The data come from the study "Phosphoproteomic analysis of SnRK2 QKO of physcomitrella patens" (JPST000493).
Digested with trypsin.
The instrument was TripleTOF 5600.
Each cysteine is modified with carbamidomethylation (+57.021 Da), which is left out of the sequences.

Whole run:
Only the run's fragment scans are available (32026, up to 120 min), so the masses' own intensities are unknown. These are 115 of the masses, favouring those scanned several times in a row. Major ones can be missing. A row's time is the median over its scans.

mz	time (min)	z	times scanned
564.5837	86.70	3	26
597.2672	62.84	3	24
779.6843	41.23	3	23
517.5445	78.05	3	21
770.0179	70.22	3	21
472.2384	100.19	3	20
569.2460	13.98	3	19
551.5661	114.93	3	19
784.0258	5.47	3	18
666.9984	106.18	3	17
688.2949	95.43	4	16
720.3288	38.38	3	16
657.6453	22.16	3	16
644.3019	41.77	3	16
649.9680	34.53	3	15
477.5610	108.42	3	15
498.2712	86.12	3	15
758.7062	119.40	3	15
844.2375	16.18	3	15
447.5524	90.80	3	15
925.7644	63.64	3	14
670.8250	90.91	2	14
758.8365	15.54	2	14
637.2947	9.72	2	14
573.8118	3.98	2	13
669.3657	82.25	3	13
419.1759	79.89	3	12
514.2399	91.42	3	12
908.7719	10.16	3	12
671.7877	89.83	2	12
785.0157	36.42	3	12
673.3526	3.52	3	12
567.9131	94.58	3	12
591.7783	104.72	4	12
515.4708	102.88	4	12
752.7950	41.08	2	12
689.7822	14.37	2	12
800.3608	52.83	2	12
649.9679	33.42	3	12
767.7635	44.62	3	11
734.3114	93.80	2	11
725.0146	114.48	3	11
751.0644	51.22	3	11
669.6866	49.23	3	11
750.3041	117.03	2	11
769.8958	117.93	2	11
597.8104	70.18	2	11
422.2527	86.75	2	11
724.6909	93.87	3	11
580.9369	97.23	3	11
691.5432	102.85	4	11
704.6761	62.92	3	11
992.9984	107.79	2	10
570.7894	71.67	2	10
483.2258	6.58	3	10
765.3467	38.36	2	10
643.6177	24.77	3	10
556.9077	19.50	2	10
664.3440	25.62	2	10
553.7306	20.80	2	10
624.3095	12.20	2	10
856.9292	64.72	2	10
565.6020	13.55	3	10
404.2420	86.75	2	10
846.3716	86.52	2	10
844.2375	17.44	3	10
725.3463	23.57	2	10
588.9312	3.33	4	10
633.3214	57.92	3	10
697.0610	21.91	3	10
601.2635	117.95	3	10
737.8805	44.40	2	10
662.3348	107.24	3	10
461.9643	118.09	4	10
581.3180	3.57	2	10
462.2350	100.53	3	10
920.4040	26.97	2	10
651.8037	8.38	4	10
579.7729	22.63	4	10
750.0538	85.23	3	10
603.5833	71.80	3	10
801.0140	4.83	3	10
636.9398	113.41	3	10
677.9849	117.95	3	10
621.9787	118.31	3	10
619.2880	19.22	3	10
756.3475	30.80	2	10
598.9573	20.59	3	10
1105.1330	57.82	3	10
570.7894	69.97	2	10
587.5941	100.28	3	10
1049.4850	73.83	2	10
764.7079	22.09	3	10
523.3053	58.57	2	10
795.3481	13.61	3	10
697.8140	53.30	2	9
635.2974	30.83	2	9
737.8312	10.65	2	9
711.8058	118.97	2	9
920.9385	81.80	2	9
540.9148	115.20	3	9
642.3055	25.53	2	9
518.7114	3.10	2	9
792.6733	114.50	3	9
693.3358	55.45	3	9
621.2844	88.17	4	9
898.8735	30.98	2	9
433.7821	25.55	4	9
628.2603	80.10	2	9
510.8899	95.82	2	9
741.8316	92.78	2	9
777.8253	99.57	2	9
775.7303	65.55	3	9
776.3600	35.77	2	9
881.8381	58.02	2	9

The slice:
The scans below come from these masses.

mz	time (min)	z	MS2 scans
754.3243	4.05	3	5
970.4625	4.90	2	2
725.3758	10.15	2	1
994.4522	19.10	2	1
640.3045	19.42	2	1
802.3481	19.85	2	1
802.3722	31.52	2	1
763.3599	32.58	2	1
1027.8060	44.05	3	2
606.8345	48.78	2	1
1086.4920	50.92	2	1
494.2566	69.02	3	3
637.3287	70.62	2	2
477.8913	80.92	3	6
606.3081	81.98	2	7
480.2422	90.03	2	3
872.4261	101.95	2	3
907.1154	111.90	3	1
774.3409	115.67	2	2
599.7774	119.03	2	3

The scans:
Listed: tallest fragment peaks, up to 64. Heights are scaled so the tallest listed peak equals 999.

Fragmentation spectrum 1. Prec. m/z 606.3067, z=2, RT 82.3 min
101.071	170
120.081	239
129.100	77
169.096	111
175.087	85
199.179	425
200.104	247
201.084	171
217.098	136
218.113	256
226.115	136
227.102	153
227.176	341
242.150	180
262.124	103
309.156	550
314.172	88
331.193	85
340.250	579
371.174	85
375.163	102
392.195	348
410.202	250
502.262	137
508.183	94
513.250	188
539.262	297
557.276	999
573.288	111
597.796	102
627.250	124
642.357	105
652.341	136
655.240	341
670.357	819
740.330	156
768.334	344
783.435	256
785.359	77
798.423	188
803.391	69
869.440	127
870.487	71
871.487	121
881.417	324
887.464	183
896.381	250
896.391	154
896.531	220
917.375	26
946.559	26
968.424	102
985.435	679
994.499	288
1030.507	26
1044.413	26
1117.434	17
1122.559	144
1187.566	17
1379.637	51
Labelled peaks:
- 218.113: y2
- 331.193: y3
- 985.435: y9
- 227.176: b2
- 881.417: b8
- 994.499: b9
- 1122.559: b10
- 200.104: y2-H2O
- 201.084: y2-NH3
- 314.172: y3-NH3
- 887.464: y9-H3PO4
- 968.424: y9-NH3
- 783.435: b8-H3PO4
- 896.531: b9-H3PO4
- 199.179: a2
- 597.796: precursor-NH3 2+
- 508.183: PAGT[+79.9663]T internal
- 101.071: imm(Q)
- 120.081: imm(F)
Leading candidate: IIPAGT[+79.9663]TFLQA
ID confidence: 0.35
Lower-ranked matches: IIPAGTT[+79.9663]FLQA [0.25]; anything else [0.40]
The peaks do not settle the modification site.

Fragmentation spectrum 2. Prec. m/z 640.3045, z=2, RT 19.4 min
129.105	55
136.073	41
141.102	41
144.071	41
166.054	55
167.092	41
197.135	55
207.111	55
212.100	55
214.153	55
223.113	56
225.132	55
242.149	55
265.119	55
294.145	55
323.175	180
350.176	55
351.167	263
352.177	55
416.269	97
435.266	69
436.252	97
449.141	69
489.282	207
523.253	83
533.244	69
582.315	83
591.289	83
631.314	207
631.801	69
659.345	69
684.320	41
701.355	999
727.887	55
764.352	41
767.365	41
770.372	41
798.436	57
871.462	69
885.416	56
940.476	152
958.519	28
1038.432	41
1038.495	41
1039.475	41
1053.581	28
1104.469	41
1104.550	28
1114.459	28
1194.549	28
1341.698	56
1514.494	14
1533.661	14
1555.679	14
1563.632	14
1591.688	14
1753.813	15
Labelled peaks:
- 489.282: y4
- 701.355: y6
- 871.462: y8
- 242.149: b2
- 294.145: y5-NH3 2+
- 684.320: y6-NH3
- 940.476: y9-H3PO4
- 1053.581: y10-H3PO4
- 449.141: b4-NH3
- 214.153: a2
- 631.801: precursor-NH3 2+
Leading candidate: QIS[+79.9663]GIPDSINR
ID confidence: 0.75
Lower-ranked matches: anything else [0.25]

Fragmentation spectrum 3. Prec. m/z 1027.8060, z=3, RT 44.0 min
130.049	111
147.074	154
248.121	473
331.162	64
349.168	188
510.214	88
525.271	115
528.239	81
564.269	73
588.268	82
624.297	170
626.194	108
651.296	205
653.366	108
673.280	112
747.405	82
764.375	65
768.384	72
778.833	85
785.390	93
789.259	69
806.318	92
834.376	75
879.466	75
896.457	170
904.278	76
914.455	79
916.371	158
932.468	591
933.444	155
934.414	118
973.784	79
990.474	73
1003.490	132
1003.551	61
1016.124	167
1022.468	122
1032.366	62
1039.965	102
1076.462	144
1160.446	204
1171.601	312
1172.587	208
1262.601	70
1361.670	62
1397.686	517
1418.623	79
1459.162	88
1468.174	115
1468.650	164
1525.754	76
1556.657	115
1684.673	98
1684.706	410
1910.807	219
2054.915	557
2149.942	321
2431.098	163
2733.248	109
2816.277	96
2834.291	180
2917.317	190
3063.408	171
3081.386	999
Labelled peaks:
- 147.074: y1
- 248.121: y2
- 349.168: y3
- 564.269: y6
- 651.296: y7
- 764.375: y8
- 932.468: y10
- 1003.490: y11
- 1171.601: y13
- 1397.686: y15
- 1525.754: y16
- 789.259: b6
- 1032.366: b8
- 1160.446: b9
- 1556.657: b13
- 778.833: b13 2+
- 1684.706: b14
- 1910.807: b16
- 1039.965: b18 2+
- 2149.942: b19
- 2431.098: b22
- 2733.248: b26
- 2834.291: b27
- 1468.174: b28 2+
- 130.049: y1-NH3
- 331.162: y3-H2O
- 914.455: y10-H2O
- 528.239: b5-H2O
- 2816.277: b27-H2O
- 2917.317: b28-H2O
- 1459.162: b28-H2O 2+
- 3081.386: precursor
- 525.271: PAEVQ internal
Leading candidate: TSEDLY[+79.9663]DQKPAEVQPEPAAPALSSGATTQ
ID confidence: 0.80
Lower-ranked matches: T[+79.9663]SEDLYDQKPAEVQPEPAAPALSSGATTQ [0.10]; TS[+79.9663]EDLYDQKPAEVQPEPAAPALSSGATTQ [0.10]
The peaks do not settle the modification site.

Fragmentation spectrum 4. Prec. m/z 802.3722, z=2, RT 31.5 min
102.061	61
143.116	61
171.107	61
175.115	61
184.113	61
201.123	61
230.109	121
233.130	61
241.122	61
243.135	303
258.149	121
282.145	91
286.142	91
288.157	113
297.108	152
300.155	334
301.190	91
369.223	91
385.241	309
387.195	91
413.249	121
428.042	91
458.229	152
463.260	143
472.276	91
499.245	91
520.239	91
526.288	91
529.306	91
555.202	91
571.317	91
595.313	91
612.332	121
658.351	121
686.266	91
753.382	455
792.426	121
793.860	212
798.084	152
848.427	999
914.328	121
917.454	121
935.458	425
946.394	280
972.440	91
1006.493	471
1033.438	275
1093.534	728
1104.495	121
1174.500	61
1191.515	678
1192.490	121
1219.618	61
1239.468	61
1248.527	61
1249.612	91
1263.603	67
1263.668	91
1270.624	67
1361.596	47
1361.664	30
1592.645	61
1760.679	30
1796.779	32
Labelled peaks:
- 595.313: y5
- 946.394: y8
- 1033.438: y9
- 1191.515: y11
- 1361.596: y13
- 243.135: b2
- 300.155: b3
- 571.317: b6
- 658.351: b7
- 848.427: y8-H3PO4
- 935.458: y9-H3PO4
- 1006.493: y10-H3PO4
- 1093.534: y11-H3PO4
- 1174.500: y11-NH3
- 282.145: b3-H2O
- 753.382: precursor-H3PO4 2+
- 793.860: precursor-NH3 2+
- 201.123: IS internal
Leading candidate: LEGISASPSS[+79.9663]GYLSR
ID confidence: 0.45
Lower-ranked matches: LEGISASPS[+79.9663]SGYLSR [0.40]; LEGISASPSSGYLS[+79.9663]R [0.10]
The peaks do not settle the modification site.

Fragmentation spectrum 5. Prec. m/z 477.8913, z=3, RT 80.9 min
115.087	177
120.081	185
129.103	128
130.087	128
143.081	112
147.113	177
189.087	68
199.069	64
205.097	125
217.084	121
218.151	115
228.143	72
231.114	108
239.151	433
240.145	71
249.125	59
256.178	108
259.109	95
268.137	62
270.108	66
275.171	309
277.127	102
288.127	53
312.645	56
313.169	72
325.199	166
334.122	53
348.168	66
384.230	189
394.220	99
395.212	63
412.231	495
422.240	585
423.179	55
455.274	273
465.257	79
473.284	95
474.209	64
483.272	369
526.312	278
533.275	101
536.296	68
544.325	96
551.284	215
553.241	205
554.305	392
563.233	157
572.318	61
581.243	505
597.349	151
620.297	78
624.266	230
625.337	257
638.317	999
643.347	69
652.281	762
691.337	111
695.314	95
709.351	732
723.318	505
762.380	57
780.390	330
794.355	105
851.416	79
Labelled peaks:
- 147.113: y1
- 218.151: y2
- 275.171: y3
- 422.240: y4
- 551.284: y5
- 638.317: y6
- 709.351: y7
- 780.390: y8
- 851.416: y9
- 256.178: b2
- 423.179: b3
- 581.243: b5
- 652.281: b6
- 723.318: b7
- 794.355: b8
- 129.103: y1-H2O
- 130.087: y1-NH3
- 533.275: y5-H2O
- 620.297: y6-H2O
- 691.337: y7-H2O
- 762.380: y8-H2O
- 239.151: b2-NH3
- 325.199: b3-H3PO4
- 412.231: b4-H3PO4
- 483.272: b5-H3PO4
- 563.233: b5-H2O
- 554.305: b6-H3PO4
- 625.337: b7-H3PO4
- 115.087: AA-CO internal
- 143.081: AA internal
- 189.087: SE-CO internal
- 205.097: FG internal
- 217.084: SE internal
- 120.081: imm(F)
Leading candidate: VRS[+79.9663]SAAAASEFGAK
ID confidence: 0.95

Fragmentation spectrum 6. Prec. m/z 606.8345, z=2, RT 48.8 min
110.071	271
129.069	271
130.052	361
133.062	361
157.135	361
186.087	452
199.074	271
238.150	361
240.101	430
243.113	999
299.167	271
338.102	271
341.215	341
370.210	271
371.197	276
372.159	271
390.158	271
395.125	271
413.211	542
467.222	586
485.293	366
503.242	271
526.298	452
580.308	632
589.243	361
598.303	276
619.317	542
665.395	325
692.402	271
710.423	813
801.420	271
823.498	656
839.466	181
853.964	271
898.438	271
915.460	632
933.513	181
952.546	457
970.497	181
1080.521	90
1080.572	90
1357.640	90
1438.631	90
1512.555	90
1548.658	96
Labelled peaks:
- 133.062: y1
- 390.158: y3
- 503.242: y4
- 801.420: y8
- 915.460: y9
- 710.423: b8
- 823.498: b9
- 952.546: b10
- 898.438: y9-NH3
- 580.308: b7-NH3
- 692.402: b8-H2O
- 157.135: a2
- 186.087: AGG internal
Leading candidate: ALINAGGIIEQN
ID confidence: 0.99

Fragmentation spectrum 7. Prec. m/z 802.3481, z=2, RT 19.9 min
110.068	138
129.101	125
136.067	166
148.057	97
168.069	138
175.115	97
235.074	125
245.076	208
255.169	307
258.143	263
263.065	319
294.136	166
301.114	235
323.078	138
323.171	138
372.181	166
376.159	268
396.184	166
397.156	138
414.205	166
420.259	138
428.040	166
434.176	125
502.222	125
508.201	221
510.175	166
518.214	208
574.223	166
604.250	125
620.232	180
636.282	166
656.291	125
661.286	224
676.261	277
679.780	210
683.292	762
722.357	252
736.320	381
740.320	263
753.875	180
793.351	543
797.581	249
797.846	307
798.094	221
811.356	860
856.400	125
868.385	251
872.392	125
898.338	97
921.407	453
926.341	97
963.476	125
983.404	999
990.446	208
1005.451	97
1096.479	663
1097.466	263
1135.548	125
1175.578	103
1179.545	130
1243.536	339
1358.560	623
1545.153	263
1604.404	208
Labelled peaks:
- 508.201: y4
- 736.320: y6
- 793.351: y7
- 921.407: y9
- 1135.548: y11
- 683.292: b6
- 740.320: b7
- 811.356: b8
- 868.385: b9
- 983.404: b10
- 1096.479: b11
- 1243.536: b12
- 1358.560: b13
- 679.780: b13 2+
- 301.114: GAGD internal
Leading candidate: HESDTLGAGDIM[+15.9949]DLN
ID confidence: 0.99

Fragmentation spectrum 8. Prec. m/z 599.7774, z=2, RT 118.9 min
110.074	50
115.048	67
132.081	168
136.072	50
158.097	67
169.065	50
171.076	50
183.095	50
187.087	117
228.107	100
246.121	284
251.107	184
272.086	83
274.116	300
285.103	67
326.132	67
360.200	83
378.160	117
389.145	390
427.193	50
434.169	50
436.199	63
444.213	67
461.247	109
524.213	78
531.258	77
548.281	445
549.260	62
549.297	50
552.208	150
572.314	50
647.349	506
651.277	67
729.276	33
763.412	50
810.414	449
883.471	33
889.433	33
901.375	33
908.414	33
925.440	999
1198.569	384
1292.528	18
Labelled peaks:
- 360.200: y3
- 461.247: y4
- 548.281: y5
- 647.349: y6
- 810.414: y7
- 925.440: y8
- 274.116: b2
- 389.145: b3
- 552.208: b4
- 651.277: b5
- 444.213: y4-NH3
- 531.258: y5-NH3
- 908.414: y8-NH3
- 246.121: a2
- 524.213: a4
Leading candidate: SWDYVSTGQR
ID confidence: 0.99

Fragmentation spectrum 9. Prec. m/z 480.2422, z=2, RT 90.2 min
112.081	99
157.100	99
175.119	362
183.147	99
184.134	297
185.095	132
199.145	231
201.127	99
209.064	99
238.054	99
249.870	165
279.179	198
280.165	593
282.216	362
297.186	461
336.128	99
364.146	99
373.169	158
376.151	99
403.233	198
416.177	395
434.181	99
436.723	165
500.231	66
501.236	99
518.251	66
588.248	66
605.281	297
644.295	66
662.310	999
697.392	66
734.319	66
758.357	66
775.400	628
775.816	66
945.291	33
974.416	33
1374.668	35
Labelled peaks:
- 175.119: y1
- 403.233: y3
- 518.251: y4
- 605.281: y5
- 662.310: y6
- 775.400: y7
- 436.723: y8 2+
- 185.095: b2
- 501.236: y4-NH3
- 644.295: y6-H2O
- 758.357: y7-NH3
- 280.165: b3-H2O
- 157.100: a2
Leading candidate: SPLGSDLDR
ID confidence: 0.99

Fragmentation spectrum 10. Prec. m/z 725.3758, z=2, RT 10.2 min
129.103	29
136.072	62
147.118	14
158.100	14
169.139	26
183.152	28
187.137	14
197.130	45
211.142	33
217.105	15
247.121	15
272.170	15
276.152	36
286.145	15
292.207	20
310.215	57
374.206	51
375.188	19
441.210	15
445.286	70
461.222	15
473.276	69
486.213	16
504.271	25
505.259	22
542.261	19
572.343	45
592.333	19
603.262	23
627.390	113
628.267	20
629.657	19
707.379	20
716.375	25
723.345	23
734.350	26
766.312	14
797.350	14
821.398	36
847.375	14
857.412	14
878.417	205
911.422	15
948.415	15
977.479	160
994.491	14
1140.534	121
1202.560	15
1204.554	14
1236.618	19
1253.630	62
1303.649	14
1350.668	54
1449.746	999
Labelled peaks:
- 276.152: y2
- 504.271: y4
- 734.350: y6
- 821.398: y7
- 878.417: y8
- 977.479: y9
- 1140.534: y10
- 1253.630: y11
- 1350.668: y12
- 197.130: b2
- 310.215: b3
- 473.276: b4
- 572.343: b5
- 1303.649: b12
- 129.103: y1-H2O
- 1236.618: y11-NH3
- 292.207: b3-H2O
- 716.375: precursor-H2O 2+
- 1449.746: precursor
- 374.206: PLY internal
Leading candidate: VPLYVGSTEEVEK
ID confidence: 0.99

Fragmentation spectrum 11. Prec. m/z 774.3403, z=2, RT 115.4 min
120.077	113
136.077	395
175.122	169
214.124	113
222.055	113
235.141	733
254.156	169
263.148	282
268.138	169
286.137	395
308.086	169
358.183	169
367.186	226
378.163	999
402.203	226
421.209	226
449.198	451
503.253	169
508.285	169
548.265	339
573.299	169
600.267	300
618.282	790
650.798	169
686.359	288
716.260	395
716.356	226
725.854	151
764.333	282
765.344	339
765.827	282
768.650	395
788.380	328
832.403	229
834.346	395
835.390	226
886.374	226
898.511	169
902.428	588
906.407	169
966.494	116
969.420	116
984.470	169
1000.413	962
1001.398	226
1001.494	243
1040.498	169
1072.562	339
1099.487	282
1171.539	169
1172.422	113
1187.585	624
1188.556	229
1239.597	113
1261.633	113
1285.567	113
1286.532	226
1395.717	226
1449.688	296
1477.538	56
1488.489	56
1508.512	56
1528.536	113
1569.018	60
Labelled peaks:
- 175.122: y1
- 716.260: y6
- 886.374: y8
- 1000.413: y9
- 1099.487: y10
- 1285.567: y12
- 378.163: b3
- 449.198: b4
- 548.265: b5
- 402.203: y4-H3PO4
- 618.282: y6-H3PO4
- 788.380: y8-H3PO4
- 1001.494: y10-H3PO4
- 1187.585: y12-H3PO4
- 902.428: b9-NH3
- 1188.556: b12-H2O
- 235.141: a2
- 421.209: a4
- 765.344: precursor-H2O 2+
- 765.827: precursor-NH3 2+
- 136.077: imm(Y)
Leading candidate: YVDAVNGISETGS[+79.9663]R
ID confidence: 0.65
Lower-ranked matches: YVDAVNGISET[+79.9663]GSR [0.30]
The peaks do not settle the modification site.

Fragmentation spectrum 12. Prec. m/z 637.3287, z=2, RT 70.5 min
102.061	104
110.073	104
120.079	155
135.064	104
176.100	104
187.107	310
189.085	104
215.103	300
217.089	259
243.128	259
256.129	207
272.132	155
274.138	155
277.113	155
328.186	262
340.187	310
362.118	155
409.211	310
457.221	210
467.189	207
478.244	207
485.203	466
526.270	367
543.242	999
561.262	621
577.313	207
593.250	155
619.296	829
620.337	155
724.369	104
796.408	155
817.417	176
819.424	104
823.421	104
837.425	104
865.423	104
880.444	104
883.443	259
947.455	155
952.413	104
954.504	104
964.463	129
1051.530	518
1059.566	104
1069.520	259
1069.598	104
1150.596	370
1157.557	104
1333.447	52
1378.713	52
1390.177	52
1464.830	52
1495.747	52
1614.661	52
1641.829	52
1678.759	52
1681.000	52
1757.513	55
Labelled peaks:
- 478.244: y5
- 817.417: y8
- 1059.566: y10
- 215.103: b2
- 328.186: b3
- 457.221: b4
- 796.408: b7
- 883.443: b8
- 1069.520: b10
- 274.138: y3-H2O
- 865.423: b8-H2O
- 1051.530: b10-H2O
- 1150.596: b11-H2O
- 187.107: a2
- 340.187: IEP internal
Leading candidate: DVIEPLESVSVS
ID confidence: 0.99

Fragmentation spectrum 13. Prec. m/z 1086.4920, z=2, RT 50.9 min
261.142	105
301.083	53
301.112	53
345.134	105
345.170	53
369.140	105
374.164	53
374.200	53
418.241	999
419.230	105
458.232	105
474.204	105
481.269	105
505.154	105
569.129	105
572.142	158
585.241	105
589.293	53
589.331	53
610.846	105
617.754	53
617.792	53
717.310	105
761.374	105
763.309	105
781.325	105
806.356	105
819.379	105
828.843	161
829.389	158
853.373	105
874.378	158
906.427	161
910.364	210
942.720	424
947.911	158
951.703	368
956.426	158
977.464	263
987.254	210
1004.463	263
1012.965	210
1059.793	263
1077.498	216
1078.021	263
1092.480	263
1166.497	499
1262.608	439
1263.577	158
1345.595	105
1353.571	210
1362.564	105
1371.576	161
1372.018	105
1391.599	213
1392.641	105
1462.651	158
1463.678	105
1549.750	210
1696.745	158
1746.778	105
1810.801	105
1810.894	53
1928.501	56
Labelled peaks:
- 261.142: y2
- 781.325: y7
- 910.364: y8
- 1353.571: y13
- 906.427: b8
- 977.464: b9
- 1092.480: b10
- 1262.608: b12
- 1696.745: b16
- 1810.801: b17
- 956.426: b18 2+
- 1012.965: b19 2+
- 458.232: y4-H2O
- 1746.778: b17-CH4SO
- 947.911: b18-NH3 2+
- 1004.463: b19-NH3 2+
- 1077.498: precursor-H2O 2+
Leading candidate: RLSEEGFSADAVEASM[+15.9949]NTIE
ID confidence: 0.99

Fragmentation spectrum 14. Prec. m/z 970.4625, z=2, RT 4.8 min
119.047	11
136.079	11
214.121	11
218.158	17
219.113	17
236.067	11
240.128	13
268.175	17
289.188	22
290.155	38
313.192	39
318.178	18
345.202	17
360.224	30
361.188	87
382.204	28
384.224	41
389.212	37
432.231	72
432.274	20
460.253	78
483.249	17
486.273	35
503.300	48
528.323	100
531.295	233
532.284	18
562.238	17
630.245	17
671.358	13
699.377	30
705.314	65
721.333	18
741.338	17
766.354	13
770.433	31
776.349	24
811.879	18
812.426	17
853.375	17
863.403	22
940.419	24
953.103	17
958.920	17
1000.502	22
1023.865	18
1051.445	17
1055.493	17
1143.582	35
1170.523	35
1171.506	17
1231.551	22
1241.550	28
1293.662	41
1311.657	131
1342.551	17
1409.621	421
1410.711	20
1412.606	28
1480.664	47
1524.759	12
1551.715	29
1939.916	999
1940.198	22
Labelled peaks:
- 289.188: y3
- 360.224: y4
- 528.323: y6
- 766.354: y8
- 853.375: y9
- 940.419: y10
- 1170.523: y12
- 1241.550: y13
- 1409.621: y15
- 705.314: y15 2+
- 1480.664: y16
- 1551.715: y17
- 776.349: y17 2+
- 811.879: y18 2+
- 219.113: b2
- 318.178: b3
- 389.212: b4
- 460.253: b5
- 531.295: b6
- 699.377: b8
- 770.433: b9
- 1000.502: b11
- 1412.606: b15
- 1051.445: y11-H2O
- 1143.582: y13-H3PO4
- 1311.657: y15-H3PO4
- 1524.759: y18-H3PO4
- 812.426: y19-H3PO4 2+
- 503.300: a6
- 1939.916: precursor
Leading candidate: FAVAAAPAATESSS[+79.9663]APAAAAK
ID confidence: 0.85
Lower-ranked matches: FAVAAAPAATESS[+79.9663]SAPAAAAK [0.10]
The peaks do not settle the modification site.

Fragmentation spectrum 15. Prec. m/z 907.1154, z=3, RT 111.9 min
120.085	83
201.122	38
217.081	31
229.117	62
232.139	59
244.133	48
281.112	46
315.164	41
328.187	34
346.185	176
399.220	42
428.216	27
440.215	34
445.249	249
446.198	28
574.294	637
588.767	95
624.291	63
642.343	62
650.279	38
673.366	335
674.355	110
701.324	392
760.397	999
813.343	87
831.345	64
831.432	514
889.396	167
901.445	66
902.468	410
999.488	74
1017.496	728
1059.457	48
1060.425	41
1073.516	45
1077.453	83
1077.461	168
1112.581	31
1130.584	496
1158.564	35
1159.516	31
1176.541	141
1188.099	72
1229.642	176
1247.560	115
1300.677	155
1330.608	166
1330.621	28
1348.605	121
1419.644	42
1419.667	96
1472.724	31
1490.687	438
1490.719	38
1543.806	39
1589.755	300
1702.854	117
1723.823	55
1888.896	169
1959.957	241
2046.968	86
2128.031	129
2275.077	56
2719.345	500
Labelled peaks:
- 232.139: y2
- 346.185: y3
- 445.249: y4
- 574.294: y5
- 673.366: y6
- 760.397: y7
- 831.432: y8
- 902.468: y9
- 1017.496: y10
- 1130.584: y11
- 1229.642: y12
- 1300.677: y13
- 1543.806: y16
- 650.279: b7
- 1077.461: b11
- 1176.541: b12
- 1247.560: b13
- 1348.605: b14
- 1419.644: b15
- 1490.687: b16
- 1589.755: b17
- 1702.854: b18
- 1888.896: b20
- 1959.957: b21
- 2046.968: b22
- 2275.077: b24
- 999.488: y10-H2O
- 1112.581: y11-H2O
- 642.343: y13-NH3 2+
- 1059.457: b11-H2O
- 1060.425: b11-NH3
- 1159.516: b12-NH3
- 1330.608: b14-H2O
- 2128.031: b23-H2O
- 901.445: precursor-NH3 3+
- 201.122: LD-CO internal
- 217.081: SE internal
- 229.117: LD internal
- 315.164: ATAA internal
- 328.187: VLD internal
Leading candidate: TASEGGFQNNAVATAAVLDAASVEVNGR
ID confidence: 0.99

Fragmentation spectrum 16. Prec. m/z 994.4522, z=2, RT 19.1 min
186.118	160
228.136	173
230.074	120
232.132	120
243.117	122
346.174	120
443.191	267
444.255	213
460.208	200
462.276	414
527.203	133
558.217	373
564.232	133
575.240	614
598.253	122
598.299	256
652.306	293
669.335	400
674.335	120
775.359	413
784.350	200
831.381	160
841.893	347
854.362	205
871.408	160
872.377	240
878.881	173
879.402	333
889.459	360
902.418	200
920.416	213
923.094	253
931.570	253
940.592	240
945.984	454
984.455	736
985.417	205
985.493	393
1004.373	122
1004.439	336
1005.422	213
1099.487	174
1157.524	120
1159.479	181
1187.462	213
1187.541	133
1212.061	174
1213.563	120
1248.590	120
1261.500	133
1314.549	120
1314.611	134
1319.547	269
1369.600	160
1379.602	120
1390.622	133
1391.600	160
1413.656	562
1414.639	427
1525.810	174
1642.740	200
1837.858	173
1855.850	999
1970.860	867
Labelled peaks:
- 232.132: y2
- 346.174: y3
- 460.208: y4
- 575.240: y5
- 775.359: y7
- 1004.439: y9
- 1319.547: y12
- 1390.622: y13
- 228.136: b2
- 598.299: b5
- 669.335: b6
- 784.350: b7
- 871.408: b8
- 984.455: b9
- 1099.487: b10
- 1213.563: b11
- 1314.611: b12
- 1413.656: b13
- 1642.740: b15
- 1855.850: b17
- 443.191: y4-NH3
- 558.217: y5-NH3
- 872.377: y8-NH3
- 1187.541: y11-NH3
- 652.306: b6-NH3
- 854.362: b8-NH3
- 1837.858: b17-H2O
Leading candidate: NLNQQADSIDNTVDNNVN
ID confidence: 0.99

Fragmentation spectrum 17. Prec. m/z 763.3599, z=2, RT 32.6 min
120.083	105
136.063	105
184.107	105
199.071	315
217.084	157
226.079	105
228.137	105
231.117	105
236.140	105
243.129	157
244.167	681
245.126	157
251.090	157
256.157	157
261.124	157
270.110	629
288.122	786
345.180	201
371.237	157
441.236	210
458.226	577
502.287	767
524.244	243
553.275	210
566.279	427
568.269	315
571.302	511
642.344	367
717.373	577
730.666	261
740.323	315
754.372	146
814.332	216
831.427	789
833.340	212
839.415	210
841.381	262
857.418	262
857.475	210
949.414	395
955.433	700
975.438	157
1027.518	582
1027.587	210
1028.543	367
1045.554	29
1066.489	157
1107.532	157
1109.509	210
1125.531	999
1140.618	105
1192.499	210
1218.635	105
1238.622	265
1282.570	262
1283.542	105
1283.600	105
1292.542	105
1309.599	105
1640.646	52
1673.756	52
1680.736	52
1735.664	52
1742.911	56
Labelled peaks:
- 244.167: y2
- 524.244: y4
- 740.323: y6
- 841.381: y7
- 955.433: y8
- 1125.531: y10
- 1238.622: y11
- 217.084: b2
- 288.122: b3
- 458.226: b5
- 571.302: b6
- 1282.570: b12
- 642.344: y6-H3PO4
- 1107.532: y10-H2O
- 1140.618: y11-H3PO4
- 199.071: b2-H2O
- 270.110: b3-H2O
- 754.372: precursor-H2O 2+
Leading candidate: DTALGINTSES[+79.9663]IPK
ID confidence: 0.90
Lower-ranked matches: DTALGINTS[+79.9663]ESIPK [0.05]
The peaks do not settle the modification site.

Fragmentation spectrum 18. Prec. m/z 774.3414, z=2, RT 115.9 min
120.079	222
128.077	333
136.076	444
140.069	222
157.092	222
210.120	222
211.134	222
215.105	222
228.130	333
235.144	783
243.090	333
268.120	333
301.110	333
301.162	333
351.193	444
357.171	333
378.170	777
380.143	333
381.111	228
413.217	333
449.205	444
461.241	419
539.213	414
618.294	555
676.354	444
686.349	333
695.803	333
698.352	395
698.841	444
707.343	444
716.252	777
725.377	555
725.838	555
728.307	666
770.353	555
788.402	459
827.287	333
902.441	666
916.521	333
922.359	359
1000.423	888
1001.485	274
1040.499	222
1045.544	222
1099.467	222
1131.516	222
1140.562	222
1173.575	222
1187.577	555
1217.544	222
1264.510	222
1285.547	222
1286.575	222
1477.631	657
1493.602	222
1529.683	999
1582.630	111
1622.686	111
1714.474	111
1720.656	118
Labelled peaks:
- 716.252: y6
- 1000.423: y9
- 1099.467: y10
- 1285.547: y12
- 378.170: b3
- 449.205: b4
- 301.162: y3-H3PO4
- 618.294: y6-H3PO4
- 788.402: y8-H3PO4
- 1001.485: y10-H3PO4
- 1187.577: y12-H3PO4
- 902.441: b9-NH3
- 1131.516: b11-H2O
- 235.144: a2
- 136.076: imm(Y)
Leading candidate: YVDAVNGISETGS[+79.9663]R
ID confidence: 0.80
Lower-ranked matches: YVDAVNGISET[+79.9663]GSR [0.15]; YVDAVNGIS[+79.9663]ETGSR [0.05]
The peaks do not settle the modification site.

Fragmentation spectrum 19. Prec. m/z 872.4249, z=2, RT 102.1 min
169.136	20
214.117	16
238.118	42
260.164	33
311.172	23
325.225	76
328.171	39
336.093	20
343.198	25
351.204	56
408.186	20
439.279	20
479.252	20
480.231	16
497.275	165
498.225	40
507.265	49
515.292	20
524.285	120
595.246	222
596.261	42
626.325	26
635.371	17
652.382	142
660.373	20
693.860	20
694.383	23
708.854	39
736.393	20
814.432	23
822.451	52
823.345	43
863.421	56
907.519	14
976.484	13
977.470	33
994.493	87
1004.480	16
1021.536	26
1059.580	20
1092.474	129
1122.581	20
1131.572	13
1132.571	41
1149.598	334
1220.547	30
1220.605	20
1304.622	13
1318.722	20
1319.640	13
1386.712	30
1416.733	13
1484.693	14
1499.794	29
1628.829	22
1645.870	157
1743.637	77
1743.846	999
Labelled peaks:
- 260.164: y2
- 595.246: y5
- 1092.474: y10
- 1220.547: y11
- 1319.640: y12
- 708.854: y13 2+
- 214.117: b3
- 524.285: b6
- 652.382: b7
- 1021.536: b11
- 1149.598: b12
- 1484.693: b15
- 343.198: y3-H3PO4
- 497.275: y5-H3PO4
- 994.493: y10-H3PO4
- 1122.581: y11-H3PO4
- 1318.722: y13-H3PO4
- 408.186: b5-NH3
- 507.265: b6-NH3
- 1131.572: b12-H2O
- 1132.571: b12-NH3
- 1386.712: b15-H3PO4
- 693.860: b15-H3PO4 2+
- 1499.794: b16-H3PO4
- 863.421: precursor-H2O 2+
- 1743.846: precursor
- 311.172: VNP internal
- 325.225: PVK internal
- 336.093: PGT[+79.9663] internal
Leading candidate: GGVNPVKPGTNQPGT[+79.9663]LQ
ID confidence: 0.99

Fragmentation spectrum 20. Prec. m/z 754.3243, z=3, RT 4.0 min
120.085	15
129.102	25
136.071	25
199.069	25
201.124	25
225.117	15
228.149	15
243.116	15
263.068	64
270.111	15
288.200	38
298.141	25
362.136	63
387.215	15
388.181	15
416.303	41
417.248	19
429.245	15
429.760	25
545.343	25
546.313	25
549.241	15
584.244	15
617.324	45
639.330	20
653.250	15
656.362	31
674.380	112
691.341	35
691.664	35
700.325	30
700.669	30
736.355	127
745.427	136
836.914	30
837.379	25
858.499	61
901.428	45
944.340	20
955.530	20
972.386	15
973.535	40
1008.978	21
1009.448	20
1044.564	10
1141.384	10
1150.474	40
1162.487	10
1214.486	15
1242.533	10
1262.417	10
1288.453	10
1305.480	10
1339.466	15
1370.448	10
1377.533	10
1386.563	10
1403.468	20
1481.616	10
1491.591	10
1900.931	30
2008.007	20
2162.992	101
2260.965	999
Labelled peaks:
- 416.303: y3
- 545.343: y4
- 674.380: y5
- 745.427: y6
- 858.499: y7
- 429.760: y7 2+
- 973.535: y8
- 1044.564: y9
- 263.068: b2
- 362.136: b3
- 1288.453: b10
- 1403.468: b11
- 129.102: y1-H2O
- 656.362: y5-H2O
- 955.530: y8-H2O
- 836.914: y14-H3PO4 2+
- 901.428: y15-H3PO4 2+
- 1900.931: y16-H3PO4
- 298.141: b3-CH4SO
- 1305.480: b11-H3PO4
- 1339.466: b11-CH4SO
- 653.250: b11-H3PO4 2+
- 2260.965: precursor
Leading candidate: M[+15.9949]DVENRECS[+79.9663]ADLAEELRK
ID confidence: 0.99

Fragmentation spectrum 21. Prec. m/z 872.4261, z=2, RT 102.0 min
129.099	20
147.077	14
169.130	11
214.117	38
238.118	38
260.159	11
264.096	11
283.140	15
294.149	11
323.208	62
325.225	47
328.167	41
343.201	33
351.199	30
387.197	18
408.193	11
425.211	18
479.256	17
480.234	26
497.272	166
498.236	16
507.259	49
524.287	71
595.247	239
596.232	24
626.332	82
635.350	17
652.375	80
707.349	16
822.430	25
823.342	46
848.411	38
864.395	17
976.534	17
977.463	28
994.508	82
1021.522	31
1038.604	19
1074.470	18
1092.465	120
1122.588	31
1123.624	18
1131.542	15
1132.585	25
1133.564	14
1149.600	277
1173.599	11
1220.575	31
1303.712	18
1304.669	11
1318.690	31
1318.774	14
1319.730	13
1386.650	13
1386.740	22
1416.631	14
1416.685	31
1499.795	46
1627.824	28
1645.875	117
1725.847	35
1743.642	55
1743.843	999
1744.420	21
The same precursor as scan 19 and at about the same time. Shared peaks include that scan's b3, b6, b7, b11, b12, y2, y5 and y10.
Labelled peaks:
- 147.077: y1
- 260.159: y2
- 595.247: y5
- 1092.465: y10
- 1220.575: y11
- 1416.685: y13
- 214.117: b3
- 328.167: b4
- 425.211: b5
- 524.287: b6
- 652.375: b7
- 1021.522: b11
- 1149.600: b12
- 343.201: y3-H3PO4
- 497.272: y5-H3PO4
- 994.508: y10-H3PO4
- 1074.470: y10-H2O
- 1122.588: y11-H3PO4
- 1318.690: y13-H3PO4
- 408.193: b5-NH3
- 507.259: b6-NH3
- 635.350: b7-NH3
- 1132.585: b12-NH3
- 1499.795: b16-H3PO4
- 1743.843: precursor
- 283.140: QPG internal
- 325.225: PVK internal
Leading candidate: GGVNPVKPGTNQPGT[+79.9663]LQ
ID confidence: 0.99

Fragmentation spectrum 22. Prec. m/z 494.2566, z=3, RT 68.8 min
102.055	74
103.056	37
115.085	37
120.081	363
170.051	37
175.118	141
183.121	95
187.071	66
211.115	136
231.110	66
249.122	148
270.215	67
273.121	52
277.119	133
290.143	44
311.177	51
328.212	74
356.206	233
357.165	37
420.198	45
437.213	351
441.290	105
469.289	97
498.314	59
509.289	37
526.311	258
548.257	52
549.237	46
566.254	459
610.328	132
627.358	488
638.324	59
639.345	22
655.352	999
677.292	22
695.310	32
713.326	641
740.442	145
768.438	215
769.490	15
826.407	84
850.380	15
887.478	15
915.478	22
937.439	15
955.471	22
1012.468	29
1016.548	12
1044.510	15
Labelled peaks:
- 175.118: y1
- 290.143: y2
- 437.213: y3
- 566.254: y4
- 713.326: y5
- 357.165: y5 2+
- 826.407: y6
- 955.471: y7
- 1012.468: y8
- 356.206: b3
- 469.289: b4
- 526.311: b5
- 655.352: b6
- 768.438: b7
- 273.121: y2-NH3
- 548.257: y4-H2O
- 549.237: y4-NH3
- 695.310: y5-H2O
- 937.439: y7-H2O
- 211.115: b2-NH3
- 509.289: b5-NH3
- 638.324: b6-NH3
- 328.212: a3
- 441.290: a4
- 498.314: a5
- 627.358: a6
- 740.442: a7
- 187.071: GE internal
- 249.122: FE-CO internal
- 277.119: FE internal
- 102.055: imm(E)
- 120.081: imm(F)
Leading candidate: RAQLGEIFEFDR
ID confidence: 0.99

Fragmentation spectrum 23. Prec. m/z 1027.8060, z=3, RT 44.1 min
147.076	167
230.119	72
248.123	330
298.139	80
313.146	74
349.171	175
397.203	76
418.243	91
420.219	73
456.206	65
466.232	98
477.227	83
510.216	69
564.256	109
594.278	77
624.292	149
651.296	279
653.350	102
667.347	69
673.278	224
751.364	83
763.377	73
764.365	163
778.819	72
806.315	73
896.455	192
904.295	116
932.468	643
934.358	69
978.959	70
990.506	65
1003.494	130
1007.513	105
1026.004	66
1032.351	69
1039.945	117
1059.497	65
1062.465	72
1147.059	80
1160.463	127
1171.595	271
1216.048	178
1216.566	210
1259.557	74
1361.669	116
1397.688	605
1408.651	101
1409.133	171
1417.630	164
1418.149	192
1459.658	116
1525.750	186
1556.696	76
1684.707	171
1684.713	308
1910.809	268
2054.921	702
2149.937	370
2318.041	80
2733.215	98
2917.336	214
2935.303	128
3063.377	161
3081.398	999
Labelled peaks:
- 147.076: y1
- 248.123: y2
- 349.171: y3
- 477.227: y5
- 564.256: y6
- 651.296: y7
- 764.365: y8
- 932.468: y10
- 1003.494: y11
- 1171.595: y13
- 1397.688: y15
- 1525.750: y16
- 1147.059: y23 2+
- 904.295: b7
- 1032.351: b8
- 1160.463: b9
- 778.819: b13 2+
- 1684.713: b14
- 1910.809: b16
- 1039.945: b18 2+
- 2149.937: b19
- 2318.041: b21
- 1216.048: b22 2+
- 1259.557: b23 2+
- 2733.215: b26
- 1417.630: b27 2+
- 2935.303: b28
- 806.315: b7-H3PO4
- 1062.465: b9-H3PO4
- 1408.651: b27-H2O 2+
- 1409.133: b27-NH3 2+
- 2917.336: b28-H2O
- 1459.658: b28-NH3 2+
- 3081.398: precursor
- 298.139: PAE internal
- 466.232: PEPAA internal
Leading candidate: T[+79.9663]SEDLYDQKPAEVQPEPAAPALSSGATTQ
ID confidence: 0.45
Lower-ranked matches: TSEDLY[+79.9663]DQKPAEVQPEPAAPALSSGATTQ [0.30]; TS[+79.9663]EDLYDQKPAEVQPEPAAPALSSGATTQ [0.20]
The peaks do not settle the modification site.

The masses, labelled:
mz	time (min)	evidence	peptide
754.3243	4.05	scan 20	M[+15.9949]DVENRECS[+79.9663]ADLAEELRK
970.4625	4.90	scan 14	FAVAAAPAATESSS[+79.9663]APAAAAK (site uncertain)
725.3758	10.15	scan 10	VPLYVGSTEEVEK
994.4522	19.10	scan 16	NLNQQADSIDNTVDNNVN
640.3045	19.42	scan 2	QIS[+79.9663]GIPDSINR (uncertain)
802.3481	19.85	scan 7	HESDTLGAGDIM[+15.9949]DLN
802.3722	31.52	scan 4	LEGISASPSS[+79.9663]GYLSR (site uncertain)
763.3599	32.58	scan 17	DTALGINTSES[+79.9663]IPK (site uncertain)
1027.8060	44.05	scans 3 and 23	TSEDLY[+79.9663]DQKPAEVQPEPAAPALSSGATTQ (site uncertain)
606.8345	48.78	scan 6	ALINAGGIIEQN
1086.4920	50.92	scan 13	RLSEEGFSADAVEASM[+15.9949]NTIE
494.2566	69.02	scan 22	RAQLGEIFEFDR
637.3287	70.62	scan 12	DVIEPLESVSVS
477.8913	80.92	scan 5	VRS[+79.9663]SAAAASEFGAK
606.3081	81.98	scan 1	IIPAGT[+79.9663]TFLQA (only a guess)
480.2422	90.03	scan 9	SPLGSDLDR
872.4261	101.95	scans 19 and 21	GGVNPVKPGTNQPGT[+79.9663]LQ
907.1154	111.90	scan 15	TASEGGFQNNAVATAAVLDAASVEVNGR
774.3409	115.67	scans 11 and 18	YVDAVNGISETGS[+79.9663]R (site uncertain)
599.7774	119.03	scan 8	SWDYVSTGQR